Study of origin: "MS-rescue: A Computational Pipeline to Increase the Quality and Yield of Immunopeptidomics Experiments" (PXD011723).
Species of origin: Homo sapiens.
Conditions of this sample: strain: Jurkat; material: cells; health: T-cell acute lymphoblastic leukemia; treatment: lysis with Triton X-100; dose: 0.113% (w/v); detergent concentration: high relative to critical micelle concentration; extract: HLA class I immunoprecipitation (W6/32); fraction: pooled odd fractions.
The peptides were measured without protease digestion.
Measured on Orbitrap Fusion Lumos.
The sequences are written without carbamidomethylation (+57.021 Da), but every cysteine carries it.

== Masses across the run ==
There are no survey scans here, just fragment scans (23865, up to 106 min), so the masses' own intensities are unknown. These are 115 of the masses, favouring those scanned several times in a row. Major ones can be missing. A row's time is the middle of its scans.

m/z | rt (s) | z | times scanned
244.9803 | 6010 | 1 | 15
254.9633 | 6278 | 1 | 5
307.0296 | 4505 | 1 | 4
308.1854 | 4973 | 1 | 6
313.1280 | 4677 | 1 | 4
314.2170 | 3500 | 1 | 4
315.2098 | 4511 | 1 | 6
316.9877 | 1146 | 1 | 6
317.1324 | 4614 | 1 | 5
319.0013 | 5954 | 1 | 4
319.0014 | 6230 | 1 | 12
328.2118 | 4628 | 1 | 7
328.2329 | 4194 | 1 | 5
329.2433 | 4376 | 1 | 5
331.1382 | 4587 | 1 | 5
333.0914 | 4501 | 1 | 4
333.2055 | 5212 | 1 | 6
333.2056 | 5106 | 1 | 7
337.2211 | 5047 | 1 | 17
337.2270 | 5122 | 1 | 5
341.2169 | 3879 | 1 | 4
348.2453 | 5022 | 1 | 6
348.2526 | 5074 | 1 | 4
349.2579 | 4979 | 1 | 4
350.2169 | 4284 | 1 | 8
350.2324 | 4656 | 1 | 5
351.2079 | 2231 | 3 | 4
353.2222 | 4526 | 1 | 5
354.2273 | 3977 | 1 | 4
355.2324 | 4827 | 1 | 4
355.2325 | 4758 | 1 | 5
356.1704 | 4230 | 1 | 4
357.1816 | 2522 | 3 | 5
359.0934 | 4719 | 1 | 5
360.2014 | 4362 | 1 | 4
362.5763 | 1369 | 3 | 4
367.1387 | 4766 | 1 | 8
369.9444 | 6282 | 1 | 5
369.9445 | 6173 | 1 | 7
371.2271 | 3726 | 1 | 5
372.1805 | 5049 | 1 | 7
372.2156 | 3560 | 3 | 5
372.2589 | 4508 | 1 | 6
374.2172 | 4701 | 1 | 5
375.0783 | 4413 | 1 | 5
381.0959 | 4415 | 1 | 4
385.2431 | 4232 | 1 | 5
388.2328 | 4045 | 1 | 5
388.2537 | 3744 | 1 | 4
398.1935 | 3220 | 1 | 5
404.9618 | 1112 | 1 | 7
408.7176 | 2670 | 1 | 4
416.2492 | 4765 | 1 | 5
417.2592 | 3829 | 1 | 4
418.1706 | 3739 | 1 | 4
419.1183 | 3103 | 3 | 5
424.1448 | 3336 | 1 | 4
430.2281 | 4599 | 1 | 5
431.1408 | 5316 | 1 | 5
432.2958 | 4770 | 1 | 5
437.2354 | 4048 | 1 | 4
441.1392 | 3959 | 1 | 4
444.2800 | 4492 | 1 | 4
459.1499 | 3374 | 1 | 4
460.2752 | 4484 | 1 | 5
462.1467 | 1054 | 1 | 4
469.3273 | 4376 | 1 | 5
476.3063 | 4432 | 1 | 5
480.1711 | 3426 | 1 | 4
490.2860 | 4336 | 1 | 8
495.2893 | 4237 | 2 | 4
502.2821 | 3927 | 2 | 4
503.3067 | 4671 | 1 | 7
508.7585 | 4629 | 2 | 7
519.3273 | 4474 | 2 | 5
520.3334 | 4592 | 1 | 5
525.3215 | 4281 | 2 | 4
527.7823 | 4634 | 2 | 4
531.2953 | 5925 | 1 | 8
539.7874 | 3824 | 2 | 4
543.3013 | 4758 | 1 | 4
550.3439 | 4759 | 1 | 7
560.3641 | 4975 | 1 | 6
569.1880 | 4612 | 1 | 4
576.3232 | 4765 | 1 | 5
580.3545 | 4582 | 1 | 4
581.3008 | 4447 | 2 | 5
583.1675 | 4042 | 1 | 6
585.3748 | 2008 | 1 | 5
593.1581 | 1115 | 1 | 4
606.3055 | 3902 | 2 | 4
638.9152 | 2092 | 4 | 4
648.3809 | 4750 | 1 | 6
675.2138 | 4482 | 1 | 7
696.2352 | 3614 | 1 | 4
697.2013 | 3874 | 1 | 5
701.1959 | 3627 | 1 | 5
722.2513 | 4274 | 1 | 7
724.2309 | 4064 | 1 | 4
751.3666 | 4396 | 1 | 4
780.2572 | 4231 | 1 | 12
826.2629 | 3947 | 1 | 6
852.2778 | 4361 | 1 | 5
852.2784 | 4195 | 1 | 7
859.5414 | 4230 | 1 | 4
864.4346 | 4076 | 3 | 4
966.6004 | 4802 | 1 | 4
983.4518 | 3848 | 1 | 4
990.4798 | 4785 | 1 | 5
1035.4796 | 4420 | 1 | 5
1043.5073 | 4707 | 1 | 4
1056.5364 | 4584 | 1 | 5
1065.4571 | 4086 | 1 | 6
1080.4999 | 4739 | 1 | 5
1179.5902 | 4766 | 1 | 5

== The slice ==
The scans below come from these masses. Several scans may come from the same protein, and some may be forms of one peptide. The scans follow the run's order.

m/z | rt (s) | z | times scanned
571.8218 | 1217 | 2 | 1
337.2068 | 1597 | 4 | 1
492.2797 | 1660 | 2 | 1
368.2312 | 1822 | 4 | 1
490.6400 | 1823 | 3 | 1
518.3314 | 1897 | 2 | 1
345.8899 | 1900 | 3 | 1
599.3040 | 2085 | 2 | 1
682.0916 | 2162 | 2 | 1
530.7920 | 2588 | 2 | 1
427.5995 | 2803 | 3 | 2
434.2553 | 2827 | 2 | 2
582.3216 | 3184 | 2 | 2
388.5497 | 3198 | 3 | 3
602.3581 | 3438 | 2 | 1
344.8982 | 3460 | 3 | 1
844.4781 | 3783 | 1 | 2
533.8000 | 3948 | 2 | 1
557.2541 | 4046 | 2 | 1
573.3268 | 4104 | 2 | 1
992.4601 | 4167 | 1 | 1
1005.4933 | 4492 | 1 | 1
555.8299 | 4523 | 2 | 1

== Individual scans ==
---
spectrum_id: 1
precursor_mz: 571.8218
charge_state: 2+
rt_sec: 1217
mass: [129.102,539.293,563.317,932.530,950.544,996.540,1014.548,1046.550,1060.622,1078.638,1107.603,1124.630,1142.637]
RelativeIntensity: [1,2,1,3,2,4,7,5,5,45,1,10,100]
Annotation: 1014.548 (y8); 996.540 (b8); 129.102 (y1-H2O); 950.544 (y8-CH4SO); 932.530 (b8-CH4SO); 563.317 (p-NH3(2+)); 1142.637 (p)
Best candidate: KTRKYATM[Oxidation]K
Match confidence: probable, 85%

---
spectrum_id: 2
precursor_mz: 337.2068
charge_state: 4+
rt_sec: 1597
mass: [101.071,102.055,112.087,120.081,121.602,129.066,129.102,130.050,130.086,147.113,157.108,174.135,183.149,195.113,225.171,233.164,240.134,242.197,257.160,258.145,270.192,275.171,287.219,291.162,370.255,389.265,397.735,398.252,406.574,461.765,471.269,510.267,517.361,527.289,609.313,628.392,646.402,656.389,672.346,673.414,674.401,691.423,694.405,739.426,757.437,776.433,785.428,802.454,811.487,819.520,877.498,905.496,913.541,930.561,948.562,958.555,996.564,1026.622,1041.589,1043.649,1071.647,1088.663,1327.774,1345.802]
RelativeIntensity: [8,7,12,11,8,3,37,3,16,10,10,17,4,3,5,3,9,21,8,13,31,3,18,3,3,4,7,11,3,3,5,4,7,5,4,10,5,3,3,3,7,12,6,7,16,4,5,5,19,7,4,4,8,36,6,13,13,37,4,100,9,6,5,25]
Annotation: 147.113 (y1 +K); 275.171 (y2 +Q); 691.423 (y5 +RFI); 819.520 (y6 +K); 948.562 (y7 +E); 270.192 (b2 +RL); 398.252 (b3 +Q); 527.289 (b4 +E); 811.487 (b6 +KR); 958.555 (b7 +F); 1071.647 (b8 +I); 129.102 (y1-H2O); 130.086 (y1-NH3); 257.160 (y2-H2O); 258.145 (y2-NH3); 674.401 (y5-NH3); 930.561 (y7-H2O); 510.267 (b4-NH3); 397.735 (b6-NH3(2+)); 471.269 (b7-NH3(2+)); 242.197 (a2); 370.255 (a3); 1043.649 (a8); 1345.802 (p); 101.071 (Q immonium); 102.055 (E immonium); 112.087 (R-NH3 immonium); 120.081 (F immonium)
Best candidate: RLQEKRFIQK
Match confidence: secure, 99%

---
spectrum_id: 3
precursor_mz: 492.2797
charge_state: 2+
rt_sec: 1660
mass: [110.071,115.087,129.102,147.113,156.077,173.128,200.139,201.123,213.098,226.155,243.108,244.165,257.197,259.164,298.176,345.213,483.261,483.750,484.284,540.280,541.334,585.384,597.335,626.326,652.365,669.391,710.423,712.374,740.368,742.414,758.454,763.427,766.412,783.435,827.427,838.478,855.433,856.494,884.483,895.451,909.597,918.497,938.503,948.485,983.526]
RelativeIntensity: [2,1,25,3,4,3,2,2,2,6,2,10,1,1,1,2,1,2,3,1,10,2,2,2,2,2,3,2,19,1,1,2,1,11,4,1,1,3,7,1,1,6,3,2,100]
Annotation: 147.113 (y1 +K); 244.165 (y2 +P); 345.213 (y3 +T); 541.334 (y5 +PV); 669.391 (y6 +Q); 783.435 (y7 +N); 884.483 (y8 +T); 201.123 (b2 +VT); 540.280 (b5 +NQP); 129.102 (y1-H2O); 226.155 (y2-H2O); 652.365 (y6-NH3); 766.412 (y7-NH3); 173.128 (a2); 298.176 (int. PVT)
Best candidate: VTNQPVTPK
Match confidence: secure, 99%

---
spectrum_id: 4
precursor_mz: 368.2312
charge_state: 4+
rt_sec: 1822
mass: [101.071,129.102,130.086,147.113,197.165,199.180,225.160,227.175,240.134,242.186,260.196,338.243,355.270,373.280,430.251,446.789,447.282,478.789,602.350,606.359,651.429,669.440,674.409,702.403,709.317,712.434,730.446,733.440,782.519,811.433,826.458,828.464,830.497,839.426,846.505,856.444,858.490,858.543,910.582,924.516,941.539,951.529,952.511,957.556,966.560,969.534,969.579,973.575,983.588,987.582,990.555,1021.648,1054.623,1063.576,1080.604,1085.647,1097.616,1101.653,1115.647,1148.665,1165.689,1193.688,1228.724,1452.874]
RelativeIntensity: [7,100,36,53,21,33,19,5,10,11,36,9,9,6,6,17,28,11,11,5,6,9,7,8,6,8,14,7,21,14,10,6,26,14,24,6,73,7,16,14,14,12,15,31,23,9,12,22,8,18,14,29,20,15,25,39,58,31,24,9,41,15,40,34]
Annotation: 147.113 (y1 +K); 260.196 (y2 +L); 373.280 (y3 +L); 602.350 (y5 +DN); 730.446 (y6 +K); 858.543 (y7 +K); 987.582 (y8 +E); 1115.647 (y9 +Q); 1228.724 (y10 +I); 242.186 (b2 +KL); 355.270 (b3 +I); 983.588 (b8); 129.102 (y1-H2O); 130.086 (y1-NH3); 712.434 (y6-H2O); 969.579 (y8-H2O); 225.160 (b2-NH3); 338.243 (b3-NH3); 966.560 (b8-NH3); 1080.604 (b9-NH3); 1193.688 (b10-NH3); 101.071 (Q immonium)
Best candidate: KLIQEKKDNLLK
Match confidence: secure, 99%

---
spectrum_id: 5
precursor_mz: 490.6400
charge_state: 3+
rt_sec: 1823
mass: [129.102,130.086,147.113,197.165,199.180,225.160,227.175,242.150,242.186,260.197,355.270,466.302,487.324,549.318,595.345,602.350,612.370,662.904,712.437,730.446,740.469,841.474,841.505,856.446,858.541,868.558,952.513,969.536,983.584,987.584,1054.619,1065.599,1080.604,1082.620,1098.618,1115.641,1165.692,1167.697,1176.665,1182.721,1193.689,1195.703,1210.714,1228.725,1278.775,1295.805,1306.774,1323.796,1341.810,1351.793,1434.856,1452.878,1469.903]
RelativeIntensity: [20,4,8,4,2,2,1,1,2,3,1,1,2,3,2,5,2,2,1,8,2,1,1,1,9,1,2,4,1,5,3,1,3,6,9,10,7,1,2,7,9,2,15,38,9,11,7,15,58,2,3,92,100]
Same neutral mass as scan 4, in a different charge state and at about the same time. The peaks in common include that scan's y1, y2, y5, y6, y7, y8, y9 and y10.
Annotation: 147.113 (y1 +K); 260.197 (y2 +L); 487.324 (y4 +NL); 602.350 (y5 +D); 730.446 (y6 +K); 858.541 (y7 +K); 987.584 (y8 +E); 1115.641 (y9 +Q); 1228.725 (y10 +I); 1341.810 (y11 +L); 242.186 (b2 +KL); 355.270 (b3 +I); 612.370 (b5 +QE); 740.469 (b6 +K); 868.558 (b7 +K); 983.584 (b8 +D); 549.318 (b9(2+) +N); 1210.714 (b10 +L); 1323.796 (b11 +L); 129.102 (y1-H2O); 130.086 (y1-NH3); 712.437 (y6-H2O); 1098.618 (y9-NH3); 225.160 (b2-NH3); 466.302 (b4-NH3); 595.345 (b5-NH3); 1080.604 (b9-NH3); 1193.689 (b10-NH3); 1306.774 (b11-NH3); 1182.721 (a10); 1295.805 (a11); 1469.903 (p); 199.180 (int. LI-CO); 227.175 (int. LI); 242.150 (int. IQ)
Best candidate: KLIQEKKDNLLK
Match confidence: secure, 99%

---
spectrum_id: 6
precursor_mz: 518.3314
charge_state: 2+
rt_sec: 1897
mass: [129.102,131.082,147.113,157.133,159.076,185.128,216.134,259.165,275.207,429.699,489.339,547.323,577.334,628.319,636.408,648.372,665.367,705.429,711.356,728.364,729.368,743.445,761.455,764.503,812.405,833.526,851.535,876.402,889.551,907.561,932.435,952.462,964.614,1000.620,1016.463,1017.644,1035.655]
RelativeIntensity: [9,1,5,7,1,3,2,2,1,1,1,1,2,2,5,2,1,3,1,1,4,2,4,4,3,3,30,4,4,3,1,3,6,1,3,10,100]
Annotation: 147.113 (y1 +K); 275.207 (y2 +K); 489.339 (y4 +TL); 636.408 (y5 +F); 764.503 (y6 +K); 851.535 (y7 +S); 964.614 (y8 +L); 185.128 (b2 +AL); 547.323 (b5 +SKF); 648.372 (b6 +T); 761.455 (b7 +L); 889.551 (b8 +K); 129.102 (y1-H2O); 833.526 (y7-H2O); 743.445 (b7-H2O); 157.133 (a2); 1035.655 (p)
Best candidate: ALSKFTLKK
Match confidence: secure, 99%

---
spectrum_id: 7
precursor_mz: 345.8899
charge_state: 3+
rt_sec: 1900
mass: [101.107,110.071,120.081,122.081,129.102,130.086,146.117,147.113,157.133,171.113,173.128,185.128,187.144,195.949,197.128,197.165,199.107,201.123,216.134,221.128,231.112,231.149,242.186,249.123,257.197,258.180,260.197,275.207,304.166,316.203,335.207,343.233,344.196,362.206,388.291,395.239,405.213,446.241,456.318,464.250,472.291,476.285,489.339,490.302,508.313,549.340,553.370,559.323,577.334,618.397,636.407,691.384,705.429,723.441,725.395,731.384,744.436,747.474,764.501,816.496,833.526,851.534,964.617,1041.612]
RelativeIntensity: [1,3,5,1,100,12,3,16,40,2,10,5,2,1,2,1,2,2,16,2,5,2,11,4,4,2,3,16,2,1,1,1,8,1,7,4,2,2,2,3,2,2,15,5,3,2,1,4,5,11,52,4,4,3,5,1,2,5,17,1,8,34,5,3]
The same neutral mass as scan 6, in a different charge state and at about the same time. Recurring here: that scan's b2, y1, y2, y4, y5, y6, y7 and y8.
Annotation: 147.113 (y1 +K); 275.207 (y2 +K); 388.291 (y3 +L); 489.339 (y4 +T); 636.407 (y5 +F); 764.501 (y6 +K); 851.534 (y7 +S); 964.617 (y8 +L); 185.128 (b2 +AL); 129.102 (y1-H2O); 130.086 (y1-NH3); 257.197 (y2-H2O); 258.180 (y2-NH3); 618.397 (y5-H2O); 747.474 (y6-NH3); 833.526 (y7-H2O); 157.133 (a2); 173.128 (int. LS-CO); 201.123 (int. LS); 216.134 (int. SK); 221.128 (int. FT-CO); 231.112 (int. FT-H2O); 242.186 (int. LK); 249.123 (int. FT); 343.233 (int. TLK); 344.196 (int. FTL-H2O); 362.206 (int. FTL); 464.250 (int. SKFT); 476.285 (int. LSKF); 490.302 (int. KFTL); 101.107 (K immonium); 120.081 (F immonium)
Best candidate: ALSKFTLKK
Match confidence: secure, 99%

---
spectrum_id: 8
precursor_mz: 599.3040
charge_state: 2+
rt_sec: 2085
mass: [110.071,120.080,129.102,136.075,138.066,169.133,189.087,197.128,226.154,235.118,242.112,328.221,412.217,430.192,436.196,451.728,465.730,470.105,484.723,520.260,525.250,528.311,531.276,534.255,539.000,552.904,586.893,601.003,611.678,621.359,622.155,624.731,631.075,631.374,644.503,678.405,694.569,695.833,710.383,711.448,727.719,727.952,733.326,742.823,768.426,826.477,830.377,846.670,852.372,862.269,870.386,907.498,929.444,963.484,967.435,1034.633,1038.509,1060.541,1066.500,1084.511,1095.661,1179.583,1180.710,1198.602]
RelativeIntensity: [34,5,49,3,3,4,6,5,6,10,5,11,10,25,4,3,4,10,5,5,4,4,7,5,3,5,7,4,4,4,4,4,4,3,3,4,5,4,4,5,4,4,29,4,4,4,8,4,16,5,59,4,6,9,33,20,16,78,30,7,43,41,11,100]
Annotation: 328.221 (y3 +PVI); 963.484 (y8); 1060.541 (y9 +P); 235.118 (b2 +HP); 870.386 (b7); 967.435 (b8 +P); 1066.500 (b9 +V); 852.372 (b7-H2O); 525.250 (b9-NH3(2+)); 1038.509 (a9); 733.326 (int. PYRNSD); 110.071 (H immonium); 136.075 (Y immonium)
Best candidate: HPYRNSDPVI
Match confidence: secure, 99%

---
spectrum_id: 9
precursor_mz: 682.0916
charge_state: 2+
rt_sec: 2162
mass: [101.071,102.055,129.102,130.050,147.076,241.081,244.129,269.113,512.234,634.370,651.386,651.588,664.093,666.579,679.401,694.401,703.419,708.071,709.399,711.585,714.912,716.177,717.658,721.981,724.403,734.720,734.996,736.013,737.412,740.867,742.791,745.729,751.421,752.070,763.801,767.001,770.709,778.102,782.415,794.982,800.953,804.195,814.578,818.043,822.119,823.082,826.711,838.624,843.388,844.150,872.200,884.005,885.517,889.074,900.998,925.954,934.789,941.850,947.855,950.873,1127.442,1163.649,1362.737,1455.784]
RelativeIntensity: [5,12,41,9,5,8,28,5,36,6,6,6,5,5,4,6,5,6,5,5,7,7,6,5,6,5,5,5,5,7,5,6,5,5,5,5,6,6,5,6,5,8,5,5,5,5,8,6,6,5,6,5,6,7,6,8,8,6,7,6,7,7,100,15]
Annotation: none
Best candidate: no reliable match

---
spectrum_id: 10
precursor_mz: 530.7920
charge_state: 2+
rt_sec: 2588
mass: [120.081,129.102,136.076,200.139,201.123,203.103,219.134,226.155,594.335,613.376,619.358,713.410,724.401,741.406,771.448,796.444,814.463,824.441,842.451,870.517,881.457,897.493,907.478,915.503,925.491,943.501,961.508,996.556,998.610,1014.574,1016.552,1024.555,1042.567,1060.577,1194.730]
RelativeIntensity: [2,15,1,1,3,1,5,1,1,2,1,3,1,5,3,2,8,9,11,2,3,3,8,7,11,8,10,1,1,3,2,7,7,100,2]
Annotation: 219.134 (y2 +TV); 724.401 (y6); 594.335 (b5); 741.406 (b6 +F); 842.451 (b7 +T); 943.501 (b8 +T); 201.123 (y2-H2O); 824.441 (b7-H2O); 925.491 (b8-H2O); 713.410 (a6); 814.463 (a7); 915.503 (a8); 1060.577 (p); 120.081 (F immonium)
Best candidate: [Gln->pyro-Glu]-QPKRTFTTV
Match confidence: secure, 99%

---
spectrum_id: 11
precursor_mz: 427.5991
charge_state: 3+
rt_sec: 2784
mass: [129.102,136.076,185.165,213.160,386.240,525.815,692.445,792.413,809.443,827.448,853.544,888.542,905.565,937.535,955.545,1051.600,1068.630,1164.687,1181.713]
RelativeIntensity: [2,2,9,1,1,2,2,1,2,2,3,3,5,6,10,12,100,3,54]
Annotation: 692.445 (y5); 905.565 (y7 +GR); 1068.630 (y8 +Y); 1181.713 (y9 +I); 213.160 (b2 +VI); 888.542 (y7-NH3); 1051.600 (y8-NH3); 1164.687 (y9-NH3); 185.165 (a2); 136.076 (Y immonium)
Best candidate: VIYGRYLRKL
Match confidence: probable, 90%

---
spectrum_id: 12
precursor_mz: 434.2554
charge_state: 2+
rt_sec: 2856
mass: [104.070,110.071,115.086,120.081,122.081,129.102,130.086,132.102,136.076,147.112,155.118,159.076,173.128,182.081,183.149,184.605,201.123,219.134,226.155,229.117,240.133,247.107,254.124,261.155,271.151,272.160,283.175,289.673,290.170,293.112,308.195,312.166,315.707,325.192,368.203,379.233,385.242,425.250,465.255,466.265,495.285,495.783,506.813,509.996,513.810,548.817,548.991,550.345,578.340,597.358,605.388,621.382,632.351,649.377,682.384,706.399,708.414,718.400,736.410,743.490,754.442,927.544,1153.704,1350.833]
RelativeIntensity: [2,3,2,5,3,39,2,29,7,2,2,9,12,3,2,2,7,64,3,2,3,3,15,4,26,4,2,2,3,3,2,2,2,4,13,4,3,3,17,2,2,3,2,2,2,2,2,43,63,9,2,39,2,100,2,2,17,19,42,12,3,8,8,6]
Annotation: 132.102 (y1 +L); 219.134 (y2 +S); 290.170 (y3 +A); 597.358 (y6 +PPI); 271.151 (b2 +NR); 368.203 (b3 +P); 465.255 (b4 +P); 578.340 (b5 +I); 289.673 (b5(2+)); 649.377 (b6 +A); 325.192 (b6(2+)); 736.410 (b7 +S); 201.123 (y2-H2O); 272.160 (y3-H2O); 385.242 (y4-H2O); 254.124 (b2-NH3); 632.351 (b6-NH3); 718.400 (b7-H2O); 550.345 (a5); 621.382 (a6); 708.414 (a7); 425.250 (p-H2O(2+)); 159.076 (int. AS); 308.195 (int. PPI); 379.233 (int. PPIA); 466.265 (int. PPIAS)
Best candidate: NRPPIASL
Match confidence: secure, 99%

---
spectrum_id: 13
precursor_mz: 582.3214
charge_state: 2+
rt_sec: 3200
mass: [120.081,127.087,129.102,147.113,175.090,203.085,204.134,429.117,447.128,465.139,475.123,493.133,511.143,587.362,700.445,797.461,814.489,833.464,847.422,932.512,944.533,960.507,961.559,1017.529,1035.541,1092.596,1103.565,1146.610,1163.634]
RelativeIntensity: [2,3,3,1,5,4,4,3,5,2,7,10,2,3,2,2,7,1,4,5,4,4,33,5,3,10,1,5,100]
Annotation: 147.113 (y1 +K); 204.134 (y2 +G); 587.362 (y5 +RNI); 700.445 (y6 +I); 814.489 (y7 +N); 961.559 (y8 +F); 1092.596 (y9 +M); 203.085 (b2 +AM); 847.422 (b7); 960.507 (b8 +I); 1017.529 (b9 +G); 129.102 (y1-H2O); 797.461 (y7-NH3); 944.533 (y8-NH3); 175.090 (a2); 932.512 (a8); 1163.634 (p); 120.081 (F immonium)
Best candidate: AMFNIRNIGK
Match confidence: secure, 99%

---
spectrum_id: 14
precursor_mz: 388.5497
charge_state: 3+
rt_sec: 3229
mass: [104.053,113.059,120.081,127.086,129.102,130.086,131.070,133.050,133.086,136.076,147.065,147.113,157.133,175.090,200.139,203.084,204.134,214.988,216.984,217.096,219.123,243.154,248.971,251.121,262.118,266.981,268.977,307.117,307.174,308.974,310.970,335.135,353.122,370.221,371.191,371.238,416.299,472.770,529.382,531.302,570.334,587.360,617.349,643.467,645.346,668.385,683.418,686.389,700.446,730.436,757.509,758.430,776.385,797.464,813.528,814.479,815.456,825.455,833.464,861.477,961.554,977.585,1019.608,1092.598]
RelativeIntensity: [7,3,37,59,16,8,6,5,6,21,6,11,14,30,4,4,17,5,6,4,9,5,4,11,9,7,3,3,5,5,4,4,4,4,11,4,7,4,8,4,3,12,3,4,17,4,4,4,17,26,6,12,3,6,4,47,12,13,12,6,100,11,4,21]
The same neutral mass as scan 13, in a different charge state and at about the same time. The peaks in common include that scan's b2, y1, y2, y5, y6, y7, y8 and y9.
Annotation: 147.113 (y1 +K); 204.134 (y2 +G); 587.360 (y5 +RNI); 700.446 (y6 +I); 814.479 (y7 +N); 961.554 (y8 +F); 1092.598 (y9 +M); 203.084 (b2 +AM); 129.102 (y1-H2O); 130.086 (y1-NH3); 570.334 (y5-NH3); 683.418 (y6-NH3); 797.464 (y7-NH3); 472.770 (y8-NH3(2+)); 175.090 (a2); 262.118 (int. FN); 531.302 (int. FNIR); 104.053 (M immonium); 120.081 (F immonium)
Best candidate: AMFNIRNIGK
Match confidence: secure, 99%

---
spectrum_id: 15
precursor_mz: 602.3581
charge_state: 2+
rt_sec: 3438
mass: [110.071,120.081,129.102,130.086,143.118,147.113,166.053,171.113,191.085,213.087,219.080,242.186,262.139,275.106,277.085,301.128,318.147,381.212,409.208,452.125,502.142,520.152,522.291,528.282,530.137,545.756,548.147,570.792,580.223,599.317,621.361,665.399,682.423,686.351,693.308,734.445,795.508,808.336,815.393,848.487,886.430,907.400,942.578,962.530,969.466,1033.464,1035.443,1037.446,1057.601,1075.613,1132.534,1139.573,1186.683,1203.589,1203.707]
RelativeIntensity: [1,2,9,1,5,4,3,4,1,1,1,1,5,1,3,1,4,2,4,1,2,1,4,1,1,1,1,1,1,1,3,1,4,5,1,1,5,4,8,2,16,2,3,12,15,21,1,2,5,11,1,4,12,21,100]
Annotation: 147.113 (y1 +K); 262.139 (y2 +D); 409.208 (y3 +F); 522.291 (y4 +L); 621.361 (y5 +V); 734.445 (y6 +L); 848.487 (y7 +N); 962.530 (y8 +N); 1075.613 (y9 +L); 242.186 (b2 +KL); 682.423 (b6); 795.508 (b7 +L); 942.578 (b8 +F); 1057.601 (b9 +D); 129.102 (y1-H2O); 130.086 (y1-NH3); 665.399 (b6-NH3); 1203.707 (p); 120.081 (F immonium)
Best candidate: KLNNLVLFDK
Match confidence: secure, 99%
Probable co-eluting peptide: AVM[Oxidation]AESAFSFK, 2+, precursor 602.29. Ions: 171.113 (b2); 318.147 (b3); 381.212 (y3); 528.282 (y4); 599.317 (y5); 686.351 (y6); 815.393 (y7); 886.430 (y8); 1033.464 (y9); 1132.534 (y10)

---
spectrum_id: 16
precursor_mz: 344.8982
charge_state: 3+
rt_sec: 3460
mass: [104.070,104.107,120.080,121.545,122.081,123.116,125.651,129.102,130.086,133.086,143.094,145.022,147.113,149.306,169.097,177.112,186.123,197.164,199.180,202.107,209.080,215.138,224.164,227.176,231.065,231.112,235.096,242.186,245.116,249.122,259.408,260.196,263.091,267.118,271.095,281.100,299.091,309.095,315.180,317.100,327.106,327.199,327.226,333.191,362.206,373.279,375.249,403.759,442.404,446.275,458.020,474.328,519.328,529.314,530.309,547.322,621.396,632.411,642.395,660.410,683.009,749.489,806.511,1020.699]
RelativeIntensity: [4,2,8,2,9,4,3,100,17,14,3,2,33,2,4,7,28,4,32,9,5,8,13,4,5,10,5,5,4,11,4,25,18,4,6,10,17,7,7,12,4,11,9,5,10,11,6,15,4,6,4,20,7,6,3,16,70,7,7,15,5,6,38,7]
Annotation: 147.113 (y1 +K); 260.196 (y2 +L); 373.279 (y3 +L); 474.328 (y4 +T); 621.396 (y5 +F); 749.489 (y6 +K); 375.249 (y6(2+)); 806.511 (y7 +G); 403.759 (y7(2+)); 227.176 (b2 +LI); 660.410 (b6); 129.102 (y1-H2O); 130.086 (y1-NH3); 242.186 (y2-H2O); 642.395 (b6-H2O); 199.180 (a2); 632.411 (a6); 186.123 (int. GK); 215.138 (int. TL); 231.112 (int. FT-H2O); 249.122 (int. FT); 333.191 (int. GKF); 362.206 (int. FTL); 446.275 (int. IGKF); 120.080 (F immonium)
Best candidate: LIGKFTLLK
Match confidence: secure, 99%

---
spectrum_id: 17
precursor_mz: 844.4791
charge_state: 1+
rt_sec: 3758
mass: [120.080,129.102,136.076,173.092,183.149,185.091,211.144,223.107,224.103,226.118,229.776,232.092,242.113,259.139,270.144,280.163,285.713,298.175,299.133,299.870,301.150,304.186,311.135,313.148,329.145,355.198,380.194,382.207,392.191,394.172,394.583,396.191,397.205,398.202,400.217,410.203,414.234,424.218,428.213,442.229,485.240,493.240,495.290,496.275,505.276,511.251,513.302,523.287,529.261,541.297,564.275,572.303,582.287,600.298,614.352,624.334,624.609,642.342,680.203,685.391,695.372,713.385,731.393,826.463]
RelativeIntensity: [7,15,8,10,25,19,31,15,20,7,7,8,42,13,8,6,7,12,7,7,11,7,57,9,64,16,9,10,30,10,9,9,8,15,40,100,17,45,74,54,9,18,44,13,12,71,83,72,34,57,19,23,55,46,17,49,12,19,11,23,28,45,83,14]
Annotation: 304.186 (y3 +TAL); 731.393 (y8); 211.144 (b2 +IP); 298.175 (b3 +S); 355.198 (b4 +G); 442.229 (b5 +S); 541.297 (b6 +V); 642.342 (b7 +T); 713.385 (b8 +A); 424.218 (b5-H2O); 523.287 (b6-H2O); 624.334 (b7-H2O); 695.372 (b8-H2O); 183.149 (a2); 414.234 (a5); 513.302 (a6); 614.352 (a7); 685.391 (a8); 826.463 (p-H2O); 224.103 (int. PSG-H2O); 232.092 (int. SGS); 242.113 (int. PSG); 329.145 (int. PSGS); 428.213 (int. PSGSV); 529.261 (int. PSGSVT)
Best candidate: IPSGSVTAL
Match confidence: secure, 99%

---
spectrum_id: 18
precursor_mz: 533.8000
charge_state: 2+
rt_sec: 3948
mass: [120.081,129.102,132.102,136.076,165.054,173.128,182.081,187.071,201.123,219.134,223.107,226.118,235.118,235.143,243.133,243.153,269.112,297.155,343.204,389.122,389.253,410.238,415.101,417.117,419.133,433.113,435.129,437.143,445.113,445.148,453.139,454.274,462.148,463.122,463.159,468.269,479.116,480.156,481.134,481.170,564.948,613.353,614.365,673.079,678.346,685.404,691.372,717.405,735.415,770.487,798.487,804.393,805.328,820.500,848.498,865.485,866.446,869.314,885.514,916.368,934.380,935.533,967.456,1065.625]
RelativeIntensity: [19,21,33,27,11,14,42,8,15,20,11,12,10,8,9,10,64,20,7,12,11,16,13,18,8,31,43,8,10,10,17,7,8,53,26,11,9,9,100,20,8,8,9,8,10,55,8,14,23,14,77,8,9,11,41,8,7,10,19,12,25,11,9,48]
Annotation: 182.081 (y1 +Y); 269.112 (y2 +S); 678.346 (y6); 389.253 (b3 +KLF); 614.365 (b5 +PQ); 685.404 (b6 +A); 343.204 (b6(2+)); 798.487 (b7 +I); 885.514 (b8 +S); 235.143 (b4-NH3(2+)); 770.487 (a7); 297.155 (int. PQA); 410.238 (int. PQAI); 120.081 (F immonium); 136.076 (Y immonium)
Best candidate: KLFPQAISY
Match confidence: secure, 99%

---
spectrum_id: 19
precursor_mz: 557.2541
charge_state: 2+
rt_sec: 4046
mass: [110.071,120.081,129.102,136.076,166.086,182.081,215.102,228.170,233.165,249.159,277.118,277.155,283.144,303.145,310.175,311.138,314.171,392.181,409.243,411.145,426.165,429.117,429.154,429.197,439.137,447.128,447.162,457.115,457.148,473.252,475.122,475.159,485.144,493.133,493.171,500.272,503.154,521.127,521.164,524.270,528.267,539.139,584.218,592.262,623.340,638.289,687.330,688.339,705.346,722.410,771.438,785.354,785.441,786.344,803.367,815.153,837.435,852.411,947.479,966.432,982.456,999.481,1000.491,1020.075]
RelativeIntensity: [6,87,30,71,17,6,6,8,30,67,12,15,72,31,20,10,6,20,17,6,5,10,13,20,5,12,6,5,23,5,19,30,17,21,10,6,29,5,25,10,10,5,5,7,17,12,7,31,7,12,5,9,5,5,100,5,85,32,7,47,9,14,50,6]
Annotation: 166.086 (y1 +F); 303.145 (y2 +H); 473.252 (y4 +GI); 688.339 (y6 +SQ); 803.367 (y7 +D); 966.432 (y8 +Y); 311.138 (b2 +FY); 426.165 (b3 +D); 785.354 (y7-H2O); 786.344 (y7-NH3); 283.144 (a2); 110.071 (H immonium); 120.081 (F immonium); 136.076 (Y immonium)
Best candidate: FYDSQGIHF
Match confidence: secure, 99%

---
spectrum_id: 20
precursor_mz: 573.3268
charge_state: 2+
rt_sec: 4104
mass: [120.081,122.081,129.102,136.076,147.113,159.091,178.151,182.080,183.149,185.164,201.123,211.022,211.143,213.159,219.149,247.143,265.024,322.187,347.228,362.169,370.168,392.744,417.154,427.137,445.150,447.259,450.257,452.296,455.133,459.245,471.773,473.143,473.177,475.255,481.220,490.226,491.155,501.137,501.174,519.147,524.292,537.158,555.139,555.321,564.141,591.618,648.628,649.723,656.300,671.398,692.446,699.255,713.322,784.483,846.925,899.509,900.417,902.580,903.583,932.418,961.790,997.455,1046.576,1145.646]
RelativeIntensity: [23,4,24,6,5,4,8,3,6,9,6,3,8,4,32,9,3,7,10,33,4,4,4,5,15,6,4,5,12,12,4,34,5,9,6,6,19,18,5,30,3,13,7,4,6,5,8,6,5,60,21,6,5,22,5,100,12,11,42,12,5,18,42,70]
Annotation: 322.187 (y2 +RF); 459.245 (y3 +H); 671.398 (y5 +VI); 784.483 (y6 +I); 392.744 (y6(2+)); 899.509 (y7 +D); 450.257 (y7(2+)); 1046.576 (y8 +F); 247.143 (b2 +VF); 362.169 (b3 +D); 475.255 (b4 +I); 219.149 (a2); 447.259 (a4); 1145.646 (p); 120.081 (F immonium)
Best candidate: VFDIVIHRF
Match confidence: secure, 99%

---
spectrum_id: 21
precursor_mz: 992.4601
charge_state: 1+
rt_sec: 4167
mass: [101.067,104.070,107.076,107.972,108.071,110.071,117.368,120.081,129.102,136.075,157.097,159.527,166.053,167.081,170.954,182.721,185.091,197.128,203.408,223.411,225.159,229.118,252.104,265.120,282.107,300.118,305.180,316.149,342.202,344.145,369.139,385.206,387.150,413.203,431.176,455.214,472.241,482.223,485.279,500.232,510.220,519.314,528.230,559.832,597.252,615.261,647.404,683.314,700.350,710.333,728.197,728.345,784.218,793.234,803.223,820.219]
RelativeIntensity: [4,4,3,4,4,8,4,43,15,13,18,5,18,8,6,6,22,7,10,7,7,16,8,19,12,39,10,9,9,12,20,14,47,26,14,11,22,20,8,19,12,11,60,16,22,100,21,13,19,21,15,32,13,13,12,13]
Annotation: 166.053 (y1 +M[Oxidation]); 265.120 (y2 +V); 185.091 (b2 +SP); 387.150 (b4 +SD); 500.232 (b5 +L); 615.261 (b6 +D); 728.345 (b7 +L); 369.139 (b4-H2O); 482.223 (b5-H2O); 597.252 (b6-H2O); 710.333 (b7-H2O); 157.097 (a2); 472.241 (a5); 700.350 (a7); 282.107 (int. PSD-H2O); 300.118 (int. PSD); 316.149 (int. SDL); 342.202 (int. LDL); 344.145 (int. DLD); 413.203 (int. PSDL); 431.176 (int. SDLD); 528.230 (int. PSDLD)
Best candidate: SPSDLDLVM[Oxidation]
Match confidence: secure, 98%

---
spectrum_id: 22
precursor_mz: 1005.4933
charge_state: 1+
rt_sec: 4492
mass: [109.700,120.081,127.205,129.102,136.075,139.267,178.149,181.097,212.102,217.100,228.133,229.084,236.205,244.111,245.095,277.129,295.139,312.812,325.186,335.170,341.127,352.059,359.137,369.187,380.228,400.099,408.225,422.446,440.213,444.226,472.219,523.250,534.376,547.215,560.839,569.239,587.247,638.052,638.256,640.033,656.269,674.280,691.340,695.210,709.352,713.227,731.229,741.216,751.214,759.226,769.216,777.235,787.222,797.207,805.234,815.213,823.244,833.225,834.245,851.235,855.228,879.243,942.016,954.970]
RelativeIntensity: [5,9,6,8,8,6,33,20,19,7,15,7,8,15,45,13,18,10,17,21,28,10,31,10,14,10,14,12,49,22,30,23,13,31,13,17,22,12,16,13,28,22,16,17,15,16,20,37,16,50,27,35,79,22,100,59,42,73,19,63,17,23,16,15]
Annotation: 245.095 (b2 +M[Oxidation]P); 359.137 (b3 +N); 472.219 (b4 +L); 587.247 (b5 +D); 674.280 (b6 +S); 181.097 (b2-CH4SO); 295.139 (b3-CH4SO); 408.225 (b4-CH4SO); 523.250 (b5-CH4SO); 569.239 (b5-H2O); 656.269 (b6-H2O); 709.352 (b7-CH4SO); 217.100 (a2); 444.226 (a4)
Best candidate: M[Oxidation]PNLDSVTL
Match confidence: probable, 90%

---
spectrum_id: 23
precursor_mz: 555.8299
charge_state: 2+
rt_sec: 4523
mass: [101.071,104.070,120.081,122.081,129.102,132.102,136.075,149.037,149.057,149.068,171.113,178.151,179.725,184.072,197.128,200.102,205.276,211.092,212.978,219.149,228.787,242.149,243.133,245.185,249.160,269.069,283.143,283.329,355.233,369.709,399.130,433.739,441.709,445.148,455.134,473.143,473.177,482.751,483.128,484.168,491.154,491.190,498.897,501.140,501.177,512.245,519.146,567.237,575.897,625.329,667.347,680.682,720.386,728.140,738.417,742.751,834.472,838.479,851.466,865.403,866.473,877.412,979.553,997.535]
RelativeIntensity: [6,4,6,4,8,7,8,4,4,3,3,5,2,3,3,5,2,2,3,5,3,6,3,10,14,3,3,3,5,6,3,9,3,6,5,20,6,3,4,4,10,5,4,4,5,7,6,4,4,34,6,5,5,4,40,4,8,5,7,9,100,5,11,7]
Annotation: 132.102 (y1 +L); 245.185 (y2 +I); 512.245 (b4); 625.329 (b5 +I); 738.417 (b6 +I); 369.709 (b6(2+)); 866.473 (b7 +Q); 433.739 (b7(2+)); 979.553 (b8 +I); 355.233 (y3-H2O); 838.479 (a7); 242.149 (int. IQ); 243.133 (int. EI); 101.071 (Q immonium)
Best candidate: RPEEIIQIL
Match confidence: probable, 90%
Probable co-eluting peptide: IYDKFIAQL, 2+, precursor 555.81. Ions: 667.347 (b5); 834.472 (y7); 851.466 (b7); 997.535 (y8)

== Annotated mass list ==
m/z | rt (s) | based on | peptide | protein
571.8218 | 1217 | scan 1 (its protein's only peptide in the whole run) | KTRKYATM[Oxidation]K | FCF1 (rests on one peptide)
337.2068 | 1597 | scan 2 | RLQEKRFIQK | ASPM
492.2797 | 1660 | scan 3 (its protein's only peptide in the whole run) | VTNQPVTPK | TAF8 (rests on one peptide)
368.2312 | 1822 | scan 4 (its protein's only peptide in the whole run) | KLIQEKKDNLLK | SPC25 (rests on one peptide)
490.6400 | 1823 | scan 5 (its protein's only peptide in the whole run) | KLIQEKKDNLLK | SPC25 (rests on one peptide)
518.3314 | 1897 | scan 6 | ALSKFTLKK | ASPM
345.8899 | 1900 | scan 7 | ALSKFTLKK | ASPM
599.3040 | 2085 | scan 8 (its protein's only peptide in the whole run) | HPYRNSDPVI | SAMSN1 (rests on one peptide)
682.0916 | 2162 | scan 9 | unknown | -
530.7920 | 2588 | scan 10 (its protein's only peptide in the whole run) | [Gln->pyro-Glu]-QPKRTFTTV | CLIP3 (rests on one peptide)
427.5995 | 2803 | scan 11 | VIYGRYLRKL | ABCB10
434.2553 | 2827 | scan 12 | NRPPIASL | KIF14
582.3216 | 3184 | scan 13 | AMFNIRNIGK | RPS3A
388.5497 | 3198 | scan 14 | AMFNIRNIGK | RPS3A
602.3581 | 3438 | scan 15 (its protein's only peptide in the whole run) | KLNNLVLFDK | RPS25 (rests on one peptide)
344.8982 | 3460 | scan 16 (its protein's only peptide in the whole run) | LIGKFTLLK | LRRC57 (rests on one peptide)
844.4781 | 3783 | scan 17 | IPSGSVTAL | ABCB10
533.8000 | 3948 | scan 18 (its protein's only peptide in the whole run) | KLFPQAISY | LMLN (rests on one peptide)
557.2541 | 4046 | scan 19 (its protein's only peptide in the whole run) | FYDSQGIHF | SENP5 (rests on one peptide)
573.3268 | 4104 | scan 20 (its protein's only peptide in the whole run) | VFDIVIHRF | MED23 (rests on one peptide)
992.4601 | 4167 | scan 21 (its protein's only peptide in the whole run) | SPSDLDLVM[Oxidation] | CRYL1 (rests on one peptide)
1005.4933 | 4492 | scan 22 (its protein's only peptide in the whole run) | M[Oxidation]PNLDSVTL | COG6 (rests on one peptide)
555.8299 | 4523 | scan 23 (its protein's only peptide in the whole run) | RPEEIIQIL | MPP7 (rests on one peptide)

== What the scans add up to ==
- Scans 2, 6 and 7: 2 peptides of Abnormal spindle-like microcephaly-associated protein (ASPM, Q8IZT6). These scans cover residues 881-889 and 3154-3163 of its 3477 residues.
- Scans 11 and 17: 2 peptides of ATP-binding cassette sub-family B member 10, mitochondrial (ABCB10, Q9NRK6). These scans cover residues 330-339 and 517-525 of its 738 residues.